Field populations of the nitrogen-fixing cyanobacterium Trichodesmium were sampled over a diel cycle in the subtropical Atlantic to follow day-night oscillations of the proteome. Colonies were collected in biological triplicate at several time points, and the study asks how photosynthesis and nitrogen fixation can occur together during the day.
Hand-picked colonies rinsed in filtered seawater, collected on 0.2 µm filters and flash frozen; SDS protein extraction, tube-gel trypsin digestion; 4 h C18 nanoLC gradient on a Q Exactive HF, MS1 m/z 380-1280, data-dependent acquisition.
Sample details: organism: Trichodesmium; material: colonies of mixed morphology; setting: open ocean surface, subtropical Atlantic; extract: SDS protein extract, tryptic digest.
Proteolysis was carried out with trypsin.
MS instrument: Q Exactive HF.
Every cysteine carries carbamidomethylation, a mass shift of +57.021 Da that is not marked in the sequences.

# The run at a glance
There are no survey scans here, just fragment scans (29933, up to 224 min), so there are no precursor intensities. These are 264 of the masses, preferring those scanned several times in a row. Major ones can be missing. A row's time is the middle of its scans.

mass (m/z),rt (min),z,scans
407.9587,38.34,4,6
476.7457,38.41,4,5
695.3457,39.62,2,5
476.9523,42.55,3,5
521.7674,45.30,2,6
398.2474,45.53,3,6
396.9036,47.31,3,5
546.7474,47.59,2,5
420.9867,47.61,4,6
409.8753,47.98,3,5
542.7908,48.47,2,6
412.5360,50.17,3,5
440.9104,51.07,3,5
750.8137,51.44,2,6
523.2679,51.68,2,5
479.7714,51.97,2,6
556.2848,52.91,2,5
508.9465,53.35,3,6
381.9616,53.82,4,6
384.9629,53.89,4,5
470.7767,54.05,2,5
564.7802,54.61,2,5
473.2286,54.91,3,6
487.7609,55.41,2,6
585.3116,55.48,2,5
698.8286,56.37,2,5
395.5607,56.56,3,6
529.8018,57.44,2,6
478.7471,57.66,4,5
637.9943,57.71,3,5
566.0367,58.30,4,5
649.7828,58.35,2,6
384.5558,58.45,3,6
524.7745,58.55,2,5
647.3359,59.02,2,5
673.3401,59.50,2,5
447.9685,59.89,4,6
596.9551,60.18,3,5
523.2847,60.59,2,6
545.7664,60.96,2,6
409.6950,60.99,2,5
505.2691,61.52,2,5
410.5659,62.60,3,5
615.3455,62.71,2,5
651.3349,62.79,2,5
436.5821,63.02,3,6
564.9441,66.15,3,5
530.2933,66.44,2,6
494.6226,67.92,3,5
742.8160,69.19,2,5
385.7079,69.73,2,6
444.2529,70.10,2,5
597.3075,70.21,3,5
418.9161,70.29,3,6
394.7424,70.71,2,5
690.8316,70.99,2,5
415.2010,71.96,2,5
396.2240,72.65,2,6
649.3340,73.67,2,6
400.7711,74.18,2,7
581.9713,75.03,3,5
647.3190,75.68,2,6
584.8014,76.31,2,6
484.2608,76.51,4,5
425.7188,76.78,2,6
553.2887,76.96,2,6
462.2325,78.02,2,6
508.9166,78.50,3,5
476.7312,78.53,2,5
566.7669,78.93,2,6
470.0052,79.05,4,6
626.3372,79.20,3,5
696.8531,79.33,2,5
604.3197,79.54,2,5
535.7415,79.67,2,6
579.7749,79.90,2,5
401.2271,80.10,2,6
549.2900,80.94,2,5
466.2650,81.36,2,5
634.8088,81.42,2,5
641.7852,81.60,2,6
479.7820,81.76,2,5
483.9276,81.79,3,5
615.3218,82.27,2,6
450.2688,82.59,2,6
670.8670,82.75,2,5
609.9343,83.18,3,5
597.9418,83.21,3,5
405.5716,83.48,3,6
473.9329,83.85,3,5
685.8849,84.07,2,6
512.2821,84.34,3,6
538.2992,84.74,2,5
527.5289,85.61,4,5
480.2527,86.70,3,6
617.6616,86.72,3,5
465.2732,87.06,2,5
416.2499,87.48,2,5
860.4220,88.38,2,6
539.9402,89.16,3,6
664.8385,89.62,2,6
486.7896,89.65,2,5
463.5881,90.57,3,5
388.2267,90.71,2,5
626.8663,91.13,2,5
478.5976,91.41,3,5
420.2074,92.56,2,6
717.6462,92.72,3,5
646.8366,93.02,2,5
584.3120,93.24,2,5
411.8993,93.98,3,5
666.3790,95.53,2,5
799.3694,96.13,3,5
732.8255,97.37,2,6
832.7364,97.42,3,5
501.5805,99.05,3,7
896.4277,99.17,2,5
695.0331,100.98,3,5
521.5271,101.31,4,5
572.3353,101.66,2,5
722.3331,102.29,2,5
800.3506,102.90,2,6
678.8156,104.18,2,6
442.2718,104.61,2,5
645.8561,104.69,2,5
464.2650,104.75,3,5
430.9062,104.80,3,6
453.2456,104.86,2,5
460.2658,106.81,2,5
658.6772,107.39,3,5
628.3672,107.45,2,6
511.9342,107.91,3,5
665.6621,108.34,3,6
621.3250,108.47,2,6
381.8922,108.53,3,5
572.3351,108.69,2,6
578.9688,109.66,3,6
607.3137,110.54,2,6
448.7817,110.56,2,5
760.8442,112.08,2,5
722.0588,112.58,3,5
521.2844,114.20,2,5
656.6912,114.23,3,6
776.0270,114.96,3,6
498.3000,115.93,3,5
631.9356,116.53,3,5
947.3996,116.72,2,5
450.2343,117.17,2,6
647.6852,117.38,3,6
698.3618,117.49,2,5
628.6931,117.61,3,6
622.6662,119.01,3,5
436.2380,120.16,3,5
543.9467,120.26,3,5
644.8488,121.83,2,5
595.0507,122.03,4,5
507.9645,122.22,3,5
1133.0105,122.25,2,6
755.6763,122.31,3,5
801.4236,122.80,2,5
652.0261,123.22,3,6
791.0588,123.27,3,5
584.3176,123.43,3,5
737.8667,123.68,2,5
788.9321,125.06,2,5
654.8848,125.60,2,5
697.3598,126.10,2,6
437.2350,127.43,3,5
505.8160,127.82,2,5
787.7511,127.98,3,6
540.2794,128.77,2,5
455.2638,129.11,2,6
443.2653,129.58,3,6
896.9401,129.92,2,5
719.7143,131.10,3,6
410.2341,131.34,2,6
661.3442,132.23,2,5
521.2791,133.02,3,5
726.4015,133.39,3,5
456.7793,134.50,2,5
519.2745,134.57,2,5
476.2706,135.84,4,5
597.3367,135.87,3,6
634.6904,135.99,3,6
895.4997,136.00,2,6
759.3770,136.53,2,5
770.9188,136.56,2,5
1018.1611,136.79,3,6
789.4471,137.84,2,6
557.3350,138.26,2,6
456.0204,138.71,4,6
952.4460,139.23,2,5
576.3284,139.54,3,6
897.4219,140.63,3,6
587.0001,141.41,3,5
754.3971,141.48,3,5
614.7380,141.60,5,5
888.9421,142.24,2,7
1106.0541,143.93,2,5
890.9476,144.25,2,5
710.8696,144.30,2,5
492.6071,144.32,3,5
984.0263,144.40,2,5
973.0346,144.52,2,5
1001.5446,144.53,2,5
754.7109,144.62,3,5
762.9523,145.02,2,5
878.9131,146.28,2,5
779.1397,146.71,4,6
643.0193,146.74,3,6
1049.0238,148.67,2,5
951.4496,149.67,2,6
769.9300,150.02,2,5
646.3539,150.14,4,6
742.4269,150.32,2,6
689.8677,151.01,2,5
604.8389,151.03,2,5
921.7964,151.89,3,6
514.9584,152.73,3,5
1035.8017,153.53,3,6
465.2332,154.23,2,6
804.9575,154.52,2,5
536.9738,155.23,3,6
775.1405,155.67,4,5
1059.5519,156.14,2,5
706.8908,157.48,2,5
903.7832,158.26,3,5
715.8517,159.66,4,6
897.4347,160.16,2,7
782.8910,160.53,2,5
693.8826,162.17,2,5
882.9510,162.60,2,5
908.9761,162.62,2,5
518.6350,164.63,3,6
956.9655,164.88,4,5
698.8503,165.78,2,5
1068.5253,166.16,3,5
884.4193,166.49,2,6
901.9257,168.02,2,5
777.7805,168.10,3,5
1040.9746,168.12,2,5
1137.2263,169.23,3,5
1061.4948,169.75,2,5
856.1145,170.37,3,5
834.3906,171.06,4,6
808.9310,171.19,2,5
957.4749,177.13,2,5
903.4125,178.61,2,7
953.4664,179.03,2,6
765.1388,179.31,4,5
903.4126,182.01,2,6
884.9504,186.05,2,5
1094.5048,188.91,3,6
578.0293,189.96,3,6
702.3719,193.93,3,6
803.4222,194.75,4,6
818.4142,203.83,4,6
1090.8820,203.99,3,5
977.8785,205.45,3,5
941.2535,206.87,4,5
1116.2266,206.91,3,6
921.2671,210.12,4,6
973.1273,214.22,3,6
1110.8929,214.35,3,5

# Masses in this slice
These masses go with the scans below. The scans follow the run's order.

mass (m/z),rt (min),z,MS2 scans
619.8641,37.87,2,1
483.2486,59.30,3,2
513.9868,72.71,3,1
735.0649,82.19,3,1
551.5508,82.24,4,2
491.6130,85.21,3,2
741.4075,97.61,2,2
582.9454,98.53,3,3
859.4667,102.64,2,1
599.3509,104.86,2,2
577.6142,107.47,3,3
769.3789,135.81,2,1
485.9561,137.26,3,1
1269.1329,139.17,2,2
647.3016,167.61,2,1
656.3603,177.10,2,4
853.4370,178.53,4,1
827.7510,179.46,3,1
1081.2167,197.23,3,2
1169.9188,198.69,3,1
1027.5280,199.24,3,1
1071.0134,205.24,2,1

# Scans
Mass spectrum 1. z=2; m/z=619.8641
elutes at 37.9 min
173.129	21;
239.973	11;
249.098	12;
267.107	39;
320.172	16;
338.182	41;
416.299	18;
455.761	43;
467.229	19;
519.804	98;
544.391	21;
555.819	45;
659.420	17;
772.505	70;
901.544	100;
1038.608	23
Annotation: 416.30 y3 | 544.39 y4 | 659.42 y5 | 772.51 y6 | 901.54 y7 | 1038.61 y8 | 519.80 y8++ | 338.18 b3 | 467.23 b4 | 320.17 b3-H2O | 173.13 a2 | 249.10 int. HE-H2O | 267.11 int. HE
Proposed sequence: SIHEIDKIRK (prob. 99%)

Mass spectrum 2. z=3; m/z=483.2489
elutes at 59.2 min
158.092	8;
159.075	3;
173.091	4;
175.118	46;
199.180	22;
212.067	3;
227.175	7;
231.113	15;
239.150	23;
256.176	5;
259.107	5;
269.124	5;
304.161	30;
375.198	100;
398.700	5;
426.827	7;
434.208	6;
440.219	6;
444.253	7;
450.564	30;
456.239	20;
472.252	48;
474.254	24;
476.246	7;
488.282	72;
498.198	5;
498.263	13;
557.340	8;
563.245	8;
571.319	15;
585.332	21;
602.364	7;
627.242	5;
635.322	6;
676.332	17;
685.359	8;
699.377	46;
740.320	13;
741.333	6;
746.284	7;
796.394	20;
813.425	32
Annotation: 175.12 y1 | 304.16 y2 | 375.20 y3 | 488.28 y4 | 635.32 y5 | 256.18 b2 | 472.25 b4 | 585.33 b5 | 699.38 b6 | 813.43 b7 | 158.09 y1-NH3 | 571.32 y5-CH4SO | 685.36 y6-CH4SO | 239.15 b2-NH3 | 796.39 b7-NH3 | 398.70 b7-NH3++ | 444.25 a4 | 557.34 a5
Proposed sequence: VRSELNNM[Oxidation]LAER (prob. 99%)

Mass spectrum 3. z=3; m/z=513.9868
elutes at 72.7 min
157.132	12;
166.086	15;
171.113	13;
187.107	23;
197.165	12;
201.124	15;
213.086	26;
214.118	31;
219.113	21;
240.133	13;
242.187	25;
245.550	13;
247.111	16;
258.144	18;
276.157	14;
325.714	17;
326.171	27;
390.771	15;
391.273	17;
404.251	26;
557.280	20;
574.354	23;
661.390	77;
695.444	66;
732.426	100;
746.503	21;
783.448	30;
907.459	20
Annotation: 276.16 y2 | 404.25 y3 | 574.35 y5 | 661.39 y6 | 732.43 y7 | 242.19 b2 | 695.44 b6 | 258.14 y2-H2O | 171.11 int. GI | 213.09 int. PD | 326.17 int. PDL
Proposed sequence: KLKPDLIASGIKEK (prob. 99%)

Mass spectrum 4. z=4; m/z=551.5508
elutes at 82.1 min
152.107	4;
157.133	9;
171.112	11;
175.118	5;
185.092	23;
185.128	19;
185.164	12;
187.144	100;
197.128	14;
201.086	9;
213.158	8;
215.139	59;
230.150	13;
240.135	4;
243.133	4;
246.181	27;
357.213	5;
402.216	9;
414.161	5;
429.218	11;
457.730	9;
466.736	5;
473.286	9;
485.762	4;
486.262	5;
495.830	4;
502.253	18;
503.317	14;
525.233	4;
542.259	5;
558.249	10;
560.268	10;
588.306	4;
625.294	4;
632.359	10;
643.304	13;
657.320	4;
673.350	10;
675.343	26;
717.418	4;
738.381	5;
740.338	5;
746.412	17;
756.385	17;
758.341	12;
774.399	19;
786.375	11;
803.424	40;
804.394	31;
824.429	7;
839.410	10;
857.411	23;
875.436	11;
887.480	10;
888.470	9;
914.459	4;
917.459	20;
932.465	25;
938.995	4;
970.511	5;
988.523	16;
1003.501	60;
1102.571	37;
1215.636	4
Annotation: 246.18 y2 | 503.32 y4 | 632.36 y5 | 803.42 y7 | 402.22 y7++ | 932.47 y8 | 466.74 y8++ | 1003.50 y9 | 502.25 y9++ | 1102.57 y10 | 215.14 b2 | 887.48 b8 | 988.52 b9 | 357.21 y3-H2O | 914.46 y8-H2O | 457.73 y8-H2O++ | 197.13 b2-H2O | 970.51 b9-H2O | 485.76 b9-H2O++ | 187.14 a2 | 171.11 int. VA | 185.16 int. IV-CO | 201.09 int. AE | 213.16 int. IV | 230.15 int. TK
Proposed sequence: ITITKDNTTIVAEGNEKEVK (prob. 99%)

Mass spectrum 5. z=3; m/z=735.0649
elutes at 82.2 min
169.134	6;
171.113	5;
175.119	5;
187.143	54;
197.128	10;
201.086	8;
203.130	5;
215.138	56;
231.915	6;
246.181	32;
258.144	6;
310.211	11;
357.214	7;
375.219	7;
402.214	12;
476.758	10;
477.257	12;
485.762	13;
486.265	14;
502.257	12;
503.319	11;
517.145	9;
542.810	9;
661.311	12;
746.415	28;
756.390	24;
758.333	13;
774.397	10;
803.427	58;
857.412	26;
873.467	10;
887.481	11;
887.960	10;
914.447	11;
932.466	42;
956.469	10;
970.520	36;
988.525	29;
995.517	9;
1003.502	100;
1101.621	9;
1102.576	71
The same neutral mass as scan 4, at another charge and at about the same time. The peaks in common include scan 4's y2, y4, y7, y7++, y8, y9, y9++ and y10.
Annotation: 246.18 y2 | 375.22 y3 | 503.32 y4 | 746.42 y6 | 803.43 y7 | 402.21 y7++ | 932.47 y8 | 1003.50 y9 | 502.26 y9++ | 1102.58 y10 | 887.96 y16++ | 215.14 b2 | 887.48 b8 | 988.53 b9 | 1101.62 b10 | 357.21 y3-H2O | 914.45 y8-H2O | 197.13 b2-H2O | 310.21 b3-H2O | 970.52 b9-H2O | 485.76 b9-H2O++ | 486.27 b9-NH3++ | 187.14 a2 | 171.11 int. VA | 201.09 int. AE | 258.14 int. EK
Proposed sequence: ITITKDNTTIVAEGNEKEVK (prob. 99%)

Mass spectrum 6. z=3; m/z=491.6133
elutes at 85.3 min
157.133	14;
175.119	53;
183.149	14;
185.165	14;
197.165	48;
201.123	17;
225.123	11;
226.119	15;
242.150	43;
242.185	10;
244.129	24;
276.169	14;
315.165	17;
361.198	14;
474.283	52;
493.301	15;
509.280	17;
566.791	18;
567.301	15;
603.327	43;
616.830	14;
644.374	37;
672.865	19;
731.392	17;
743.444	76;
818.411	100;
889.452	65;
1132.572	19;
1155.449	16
Annotation: nothing assigned
Proposed sequence: no confident match

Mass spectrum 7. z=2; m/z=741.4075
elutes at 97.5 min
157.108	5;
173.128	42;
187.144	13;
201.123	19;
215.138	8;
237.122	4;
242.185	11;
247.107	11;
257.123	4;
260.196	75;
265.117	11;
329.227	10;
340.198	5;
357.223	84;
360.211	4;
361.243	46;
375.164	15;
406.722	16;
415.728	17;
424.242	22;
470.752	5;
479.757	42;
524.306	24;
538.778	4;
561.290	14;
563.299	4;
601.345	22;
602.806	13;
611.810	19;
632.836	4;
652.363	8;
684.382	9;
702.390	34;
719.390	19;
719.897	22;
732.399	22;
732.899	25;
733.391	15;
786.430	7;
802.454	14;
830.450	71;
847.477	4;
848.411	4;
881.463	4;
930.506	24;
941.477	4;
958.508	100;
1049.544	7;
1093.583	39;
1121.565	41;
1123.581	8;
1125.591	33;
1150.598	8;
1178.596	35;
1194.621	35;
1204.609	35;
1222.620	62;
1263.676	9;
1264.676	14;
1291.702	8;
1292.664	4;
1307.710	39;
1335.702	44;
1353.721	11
Annotation: 260.20 y2 | 361.24 y3 | 524.31 y4 | 652.36 y5 | 881.46 y7 | 1125.59 y9 | 563.30 y9++ | 201.12 b2 | 357.22 b3 | 601.35 b5 | 702.39 b6 | 830.45 b7 | 415.73 b7++ | 958.51 b8 | 479.76 b8++ | 1121.57 b9 | 561.29 b9++ | 1222.62 b10 | 611.81 b10++ | 1335.70 b11 | 242.19 y2-H2O | 1263.68 y10-H2O | 632.84 y10-NH3++ | 340.20 b3-NH3 | 684.38 b6-H2O | 406.72 b7-H2O++ | 941.48 b8-NH3 | 470.75 b8-H2O++ | 1204.61 b10-H2O | 602.81 b10-H2O++ | 173.13 a2 | 329.23 a3 | 802.45 a7 | 930.51 a8 | 1194.62 a10 | 1307.71 a11 | 732.40 parent-H2O++ | 732.90 parent-NH3++ | 187.14 int. TL-CO | 215.14 int. TL | 237.12 int. YT-CO | 247.11 int. YT-H2O | 257.12 int. QQ | 265.12 int. YT | 1264.68 y10-H2O isotope
Proposed sequence: TVRPFTQQYTLK (prob. 99%)

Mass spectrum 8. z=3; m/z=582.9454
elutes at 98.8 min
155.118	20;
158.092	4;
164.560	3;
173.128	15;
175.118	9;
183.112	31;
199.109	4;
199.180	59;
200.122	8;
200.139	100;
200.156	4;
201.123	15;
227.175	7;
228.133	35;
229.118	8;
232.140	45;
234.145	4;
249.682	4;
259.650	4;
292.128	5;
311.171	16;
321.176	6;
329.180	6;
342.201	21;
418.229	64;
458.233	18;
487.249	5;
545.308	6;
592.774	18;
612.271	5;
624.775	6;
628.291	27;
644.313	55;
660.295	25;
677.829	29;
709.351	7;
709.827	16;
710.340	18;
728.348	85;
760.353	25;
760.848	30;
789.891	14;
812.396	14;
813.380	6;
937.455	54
Annotation: 175.12 y1 | 232.14 y2 | 458.23 y4 | 644.31 y5 | 624.78 y10++ | 660.30 y11++ | 228.13 b2 | 158.09 y1-NH3 | 592.77 y10-CH4SO++ | 628.29 y11-CH4SO++ | 200.14 a2
Proposed sequence: NLQAAGM[Oxidation]ERDWPEGR picked at isotope +1 (prob. 85%)

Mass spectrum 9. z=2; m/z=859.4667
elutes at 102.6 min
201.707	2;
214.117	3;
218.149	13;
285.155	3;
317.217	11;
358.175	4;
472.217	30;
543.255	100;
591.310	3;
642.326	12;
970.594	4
Annotation: 218.15 y2 | 543.26 b5 | 642.33 b6 | 472.22 int. WDLG
Proposed sequence: AWDLGVATMKKGEIAK (prob. 45%)

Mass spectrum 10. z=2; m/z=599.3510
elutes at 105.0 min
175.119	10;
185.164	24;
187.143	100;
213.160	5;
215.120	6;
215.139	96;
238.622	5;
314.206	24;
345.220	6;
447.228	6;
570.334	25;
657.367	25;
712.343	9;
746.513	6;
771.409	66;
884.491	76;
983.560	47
Annotation: 175.12 y1 | 345.22 y3 | 570.33 y5 | 657.37 y6 | 771.41 y7 | 884.49 y8 | 983.56 y9 | 215.14 b2 | 314.21 b3 | 187.14 a2 | 185.16 int. LV-CO | 213.16 int. LV
Proposed sequence: TLVINSPQGLR (prob. 99%)

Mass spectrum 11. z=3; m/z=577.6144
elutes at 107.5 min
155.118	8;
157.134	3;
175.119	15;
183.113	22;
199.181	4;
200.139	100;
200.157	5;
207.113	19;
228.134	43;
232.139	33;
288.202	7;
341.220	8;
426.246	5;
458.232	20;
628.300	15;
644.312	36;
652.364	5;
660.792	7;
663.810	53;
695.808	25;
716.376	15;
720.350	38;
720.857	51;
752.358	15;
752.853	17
Annotation: 175.12 y1 | 232.14 y2 | 458.23 y4 | 644.31 y5 | 228.13 b2 | 200.14 a2
Proposed sequence: NLQAAGMERDWPEGR picked at isotope +1 (prob. 50%); AKFEGHDCIGVDLNR (prob. 10%)
Another sequence also explains some of the peaks.

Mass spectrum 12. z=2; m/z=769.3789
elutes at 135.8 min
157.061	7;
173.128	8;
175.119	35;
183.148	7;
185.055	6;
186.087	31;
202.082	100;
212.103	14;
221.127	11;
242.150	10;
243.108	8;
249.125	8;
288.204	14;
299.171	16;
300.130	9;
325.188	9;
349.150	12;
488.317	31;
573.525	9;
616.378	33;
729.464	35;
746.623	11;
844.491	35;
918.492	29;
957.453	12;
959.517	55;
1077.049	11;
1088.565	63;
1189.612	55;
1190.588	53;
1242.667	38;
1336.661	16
Annotation: 175.12 y1 | 288.20 y2 | 488.32 y4 | 616.38 y5 | 729.46 y6 | 844.49 y7 | 959.52 y8 | 1088.57 y9 | 1189.61 y10 | 1336.66 y11 | 202.08 b2 | 349.15 b3 | 185.06 b2-NH3 | 221.13 int. FT-CO | 242.15 int. LQ | 249.13 int. FT
Proposed sequence: SNFTEDDLQTVIR (prob. 99%)

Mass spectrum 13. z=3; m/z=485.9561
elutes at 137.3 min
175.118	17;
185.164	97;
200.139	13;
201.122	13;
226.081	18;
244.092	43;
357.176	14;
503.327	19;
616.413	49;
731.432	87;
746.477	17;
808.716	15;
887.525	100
Annotation: 175.12 y1 | 503.33 y4 | 616.41 y5 | 731.43 y6 | 887.53 y8 | 185.16 a2 | 226.08 int. EN-H2O | 244.09 int. EN | 357.18 int. LEN
Proposed sequence: VLENLGVDLTKVR (prob. 85%)

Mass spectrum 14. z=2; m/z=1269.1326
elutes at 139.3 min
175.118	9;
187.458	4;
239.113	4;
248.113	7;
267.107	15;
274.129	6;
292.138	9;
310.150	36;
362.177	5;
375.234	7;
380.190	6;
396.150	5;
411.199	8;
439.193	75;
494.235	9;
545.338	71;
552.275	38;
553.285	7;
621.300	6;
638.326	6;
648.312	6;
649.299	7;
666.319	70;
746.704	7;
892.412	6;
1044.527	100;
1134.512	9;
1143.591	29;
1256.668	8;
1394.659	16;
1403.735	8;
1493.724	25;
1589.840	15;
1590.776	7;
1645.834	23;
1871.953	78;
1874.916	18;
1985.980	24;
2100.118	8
Annotation: nothing assigned
Proposed sequence: unidentified

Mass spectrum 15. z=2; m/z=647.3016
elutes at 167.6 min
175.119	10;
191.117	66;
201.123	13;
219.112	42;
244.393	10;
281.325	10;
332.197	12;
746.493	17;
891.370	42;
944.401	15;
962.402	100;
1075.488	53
Annotation: 891.37 y8 | 962.40 y9 | 1075.49 y10 | 219.11 b2 | 332.20 b3 | 944.40 y9-H2O | 191.12 a2
Proposed sequence: AFIAEYIEGATS with a sodium ion in place of a proton (+21.982 Da); the site is not settled (prob. 40%)

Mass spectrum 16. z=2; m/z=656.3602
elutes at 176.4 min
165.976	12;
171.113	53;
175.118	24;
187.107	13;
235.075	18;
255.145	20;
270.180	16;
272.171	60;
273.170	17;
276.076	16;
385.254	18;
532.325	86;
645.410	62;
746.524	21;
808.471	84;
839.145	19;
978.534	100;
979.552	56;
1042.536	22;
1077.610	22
Annotation: 175.12 y1 | 272.17 y2 | 385.25 y3 | 532.33 y4 | 645.41 y5 | 808.47 y6 | 1042.54 y8 | 171.11 b2 | 270.18 b3 | 255.15 y2-NH3 | 978.53 y8-CH4SO | 1077.61 y9-CH4SO | 187.11 int. VS | 235.08 int. SM[Oxidation]
Proposed sequence: GLVSM[Oxidation]YIFLPR (prob. 99%)

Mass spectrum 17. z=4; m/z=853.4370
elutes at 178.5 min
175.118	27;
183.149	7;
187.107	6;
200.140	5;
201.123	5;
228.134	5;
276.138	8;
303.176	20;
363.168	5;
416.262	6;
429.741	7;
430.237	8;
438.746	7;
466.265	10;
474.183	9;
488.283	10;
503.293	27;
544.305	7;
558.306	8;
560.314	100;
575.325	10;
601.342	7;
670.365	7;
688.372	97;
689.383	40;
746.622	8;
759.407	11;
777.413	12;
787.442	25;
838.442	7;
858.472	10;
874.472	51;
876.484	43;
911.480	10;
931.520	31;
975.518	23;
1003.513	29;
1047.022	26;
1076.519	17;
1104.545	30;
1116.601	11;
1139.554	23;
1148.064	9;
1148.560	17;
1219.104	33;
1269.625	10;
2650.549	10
Annotation: 175.12 y1 | 303.18 y2 | 416.26 y3 | 503.29 y4 | 560.31 y5 | 688.37 y6 | 787.44 y7 | 874.47 y8 | 1003.51 y9 | 1116.60 y10 | 276.14 b2 | 363.17 b3 | 575.33 b5 | 1148.06 b23++ | 670.37 y6-H2O | 1139.55 b23-NH3++ | 187.11 int. SV | 200.14 int. VQ-CO | 201.12 int. LS | 228.13 int. VQ | 1148.56 b23++ isotope
Proposed sequence: M[Oxidation]KSVLSTTVASADLAGRFPSGSDLESVQGSLQR (prob. 90%)

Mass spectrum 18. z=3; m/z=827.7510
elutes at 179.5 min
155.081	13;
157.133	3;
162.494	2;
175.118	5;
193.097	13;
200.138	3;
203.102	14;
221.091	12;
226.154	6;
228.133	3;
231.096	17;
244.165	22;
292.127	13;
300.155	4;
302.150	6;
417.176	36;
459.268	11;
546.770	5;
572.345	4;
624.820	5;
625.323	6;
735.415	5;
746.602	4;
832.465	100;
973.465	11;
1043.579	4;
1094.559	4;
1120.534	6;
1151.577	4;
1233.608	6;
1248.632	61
Annotation: 175.12 y1 | 459.27 y4 | 572.35 y5 | 735.42 y6 | 832.47 y7 | 1094.56 y9 | 1151.58 y10 | 1248.63 y11 | 624.82 y11++ | 231.10 b2 | 973.47 b9 | 1120.53 b10 | 1233.61 b11 | 203.10 a2 | 155.08 int. PG | 200.14 int. IN-CO | 228.13 int. IN | 302.15 int. PGF | 417.18 int. PGFD | 625.32 y11++ isotope
Proposed sequence: TETDNGKINFIPGFDPYIGNIR (prob. 99%)

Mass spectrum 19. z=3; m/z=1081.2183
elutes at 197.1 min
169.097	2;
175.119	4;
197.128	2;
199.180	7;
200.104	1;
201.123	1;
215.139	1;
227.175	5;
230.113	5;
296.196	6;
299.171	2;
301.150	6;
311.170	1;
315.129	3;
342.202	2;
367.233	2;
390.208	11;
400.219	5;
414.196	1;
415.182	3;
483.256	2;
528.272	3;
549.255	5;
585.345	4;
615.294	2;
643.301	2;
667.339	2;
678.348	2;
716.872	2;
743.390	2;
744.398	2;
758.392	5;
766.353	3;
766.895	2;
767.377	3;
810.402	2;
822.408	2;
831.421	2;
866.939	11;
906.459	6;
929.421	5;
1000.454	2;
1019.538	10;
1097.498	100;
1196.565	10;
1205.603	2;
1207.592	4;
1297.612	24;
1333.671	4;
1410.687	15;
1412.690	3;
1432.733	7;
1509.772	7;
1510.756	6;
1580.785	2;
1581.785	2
Annotation: 175.12 y1 | 390.21 y3 | 766.35 y6 | 929.42 y7 | 1000.45 y8 | 1097.50 y9 | 549.26 y9++ | 1196.57 y10 | 1297.61 y11 | 1410.69 y12 | 1509.77 y13 | 1580.79 y14 | 227.18 b2 | 342.20 b3 | 528.27 b5 | 615.29 b6 | 743.39 b7 | 906.46 b8 | 1019.54 b9 | 1205.60 b11 | 1333.67 b12 | 667.34 b12++ | 1432.73 b13 | 716.87 b13++ | 831.42 b15++ | 866.94 b16++ | 758.39 b14-H2O++ | 822.41 b15-H2O++ | 199.18 a2 | 169.10 int. PA | 197.13 int. VP | 200.10 int. QA | 201.12 int. VT | 215.14 int. IT | 230.11 int. TQ | 299.17 int. QAV | 301.15 int. TQA | 315.13 int. GEQ | 400.22 int. VTQA | 414.20 int. GEQV | 415.18 int. IDDA | 1581.79 y14 isotope
Proposed sequence: LIDDASKYLGEQVTQAVITVPAYFNDSQR (prob. 99%)

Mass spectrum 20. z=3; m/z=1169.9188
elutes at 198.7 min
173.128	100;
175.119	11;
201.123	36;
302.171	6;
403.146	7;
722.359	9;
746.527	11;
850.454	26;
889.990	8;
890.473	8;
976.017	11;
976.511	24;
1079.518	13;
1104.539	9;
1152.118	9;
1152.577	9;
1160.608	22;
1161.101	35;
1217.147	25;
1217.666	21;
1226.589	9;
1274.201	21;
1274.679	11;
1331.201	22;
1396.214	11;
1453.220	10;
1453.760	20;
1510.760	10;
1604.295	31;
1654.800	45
Annotation: 175.12 y1 | 722.36 y6 | 850.45 y7 | 1079.52 y9 | 1226.59 y10 | 889.99 y15++ | 976.02 y17++ | 1160.61 y20++ | 1217.15 y21++ | 1331.20 y23++ | 1453.22 y25++ | 1510.76 y26++ | 201.12 b2 | 302.17 b3 | 1152.12 y20-NH3++ | 173.13 a2 | 403.15 int. TGED | 976.51 y17++ isotope | 1161.10 y20++ isotope
Proposed sequence: TVTGEDDEDLIQQIGDRAVILFNDKAQGYQR (prob. 90%)

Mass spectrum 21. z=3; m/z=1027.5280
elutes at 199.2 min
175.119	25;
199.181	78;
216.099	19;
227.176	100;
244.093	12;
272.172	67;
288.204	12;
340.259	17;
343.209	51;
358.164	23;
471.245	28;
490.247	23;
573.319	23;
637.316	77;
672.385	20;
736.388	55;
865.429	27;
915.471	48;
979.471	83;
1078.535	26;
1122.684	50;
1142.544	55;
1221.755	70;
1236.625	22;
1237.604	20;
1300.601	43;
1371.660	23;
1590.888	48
Annotation: 175.12 y1 | 272.17 y2 | 343.21 y3 | 490.25 y4 | 637.32 y5 | 736.39 y6 | 865.43 y7 | 979.47 y8 | 1142.54 y9 | 1300.60 y11 | 227.18 b2 | 340.26 b3 | 1122.68 b10 | 1221.76 b11 | 573.32 y5-CH4SO | 672.39 y6-CH4SO | 915.47 y8-CH4SO | 1078.54 y9-CH4SO | 199.18 a2 | 216.10 int. SQ | 244.09 int. NE | 358.16 int. LDE | 471.25 int. LLDE
Proposed sequence: LLLDEIGLRVVSQATGDGTYNEVFM[Oxidation]APR (prob. 99%)

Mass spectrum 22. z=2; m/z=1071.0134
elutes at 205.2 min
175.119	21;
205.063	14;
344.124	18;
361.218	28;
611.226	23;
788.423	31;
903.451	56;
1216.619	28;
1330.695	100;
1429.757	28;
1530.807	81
Annotation: 175.12 y1 | 361.22 y3 | 788.42 y7 | 903.45 y8 | 1330.70 y12 | 1429.76 y13 | 1530.81 y14 | 205.06 b2 | 611.23 b5
Proposed sequence: GM[Oxidation]YGWTVNSLIDNALESVR (prob. 90%)

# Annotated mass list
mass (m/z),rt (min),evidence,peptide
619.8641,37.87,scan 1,SIHEIDKIRK
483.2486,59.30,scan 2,VRSELNNM[Oxidation]LAER
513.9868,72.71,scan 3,KLKPDLIASGIKEK
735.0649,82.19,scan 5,ITITKDNTTIVAEGNEKEVK
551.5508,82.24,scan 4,ITITKDNTTIVAEGNEKEVK
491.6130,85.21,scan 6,no label
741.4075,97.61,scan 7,TVRPFTQQYTLK
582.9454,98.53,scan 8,NLQAAGM[Oxidation]ERDWPEGR picked at isotope +1
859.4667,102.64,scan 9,AWDLGVATMKKGEIAK (only a guess)
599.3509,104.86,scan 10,TLVINSPQGLR
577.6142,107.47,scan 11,NLQAAGMERDWPEGR picked at isotope +1 (uncertain)
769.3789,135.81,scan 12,SNFTEDDLQTVIR
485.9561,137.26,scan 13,VLENLGVDLTKVR
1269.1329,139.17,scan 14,no label
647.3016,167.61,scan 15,"AFIAEYIEGATS and a sodium ion in place of a proton (+21.982 Da), position not fixed by the fragments (only a guess)"
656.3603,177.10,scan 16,GLVSM[Oxidation]YIFLPR
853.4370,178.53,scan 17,M[Oxidation]KSVLSTTVASADLAGRFPSGSDLESVQGSLQR
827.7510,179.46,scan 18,TETDNGKINFIPGFDPYIGNIR
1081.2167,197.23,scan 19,LIDDASKYLGEQVTQAVITVPAYFNDSQR
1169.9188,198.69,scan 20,TVTGEDDEDLIQQIGDRAVILFNDKAQGYQR
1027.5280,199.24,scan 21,LLLDEIGLRVVSQATGDGTYNEVFM[Oxidation]APR
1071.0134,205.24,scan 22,GM[Oxidation]YGWTVNSLIDNALESVR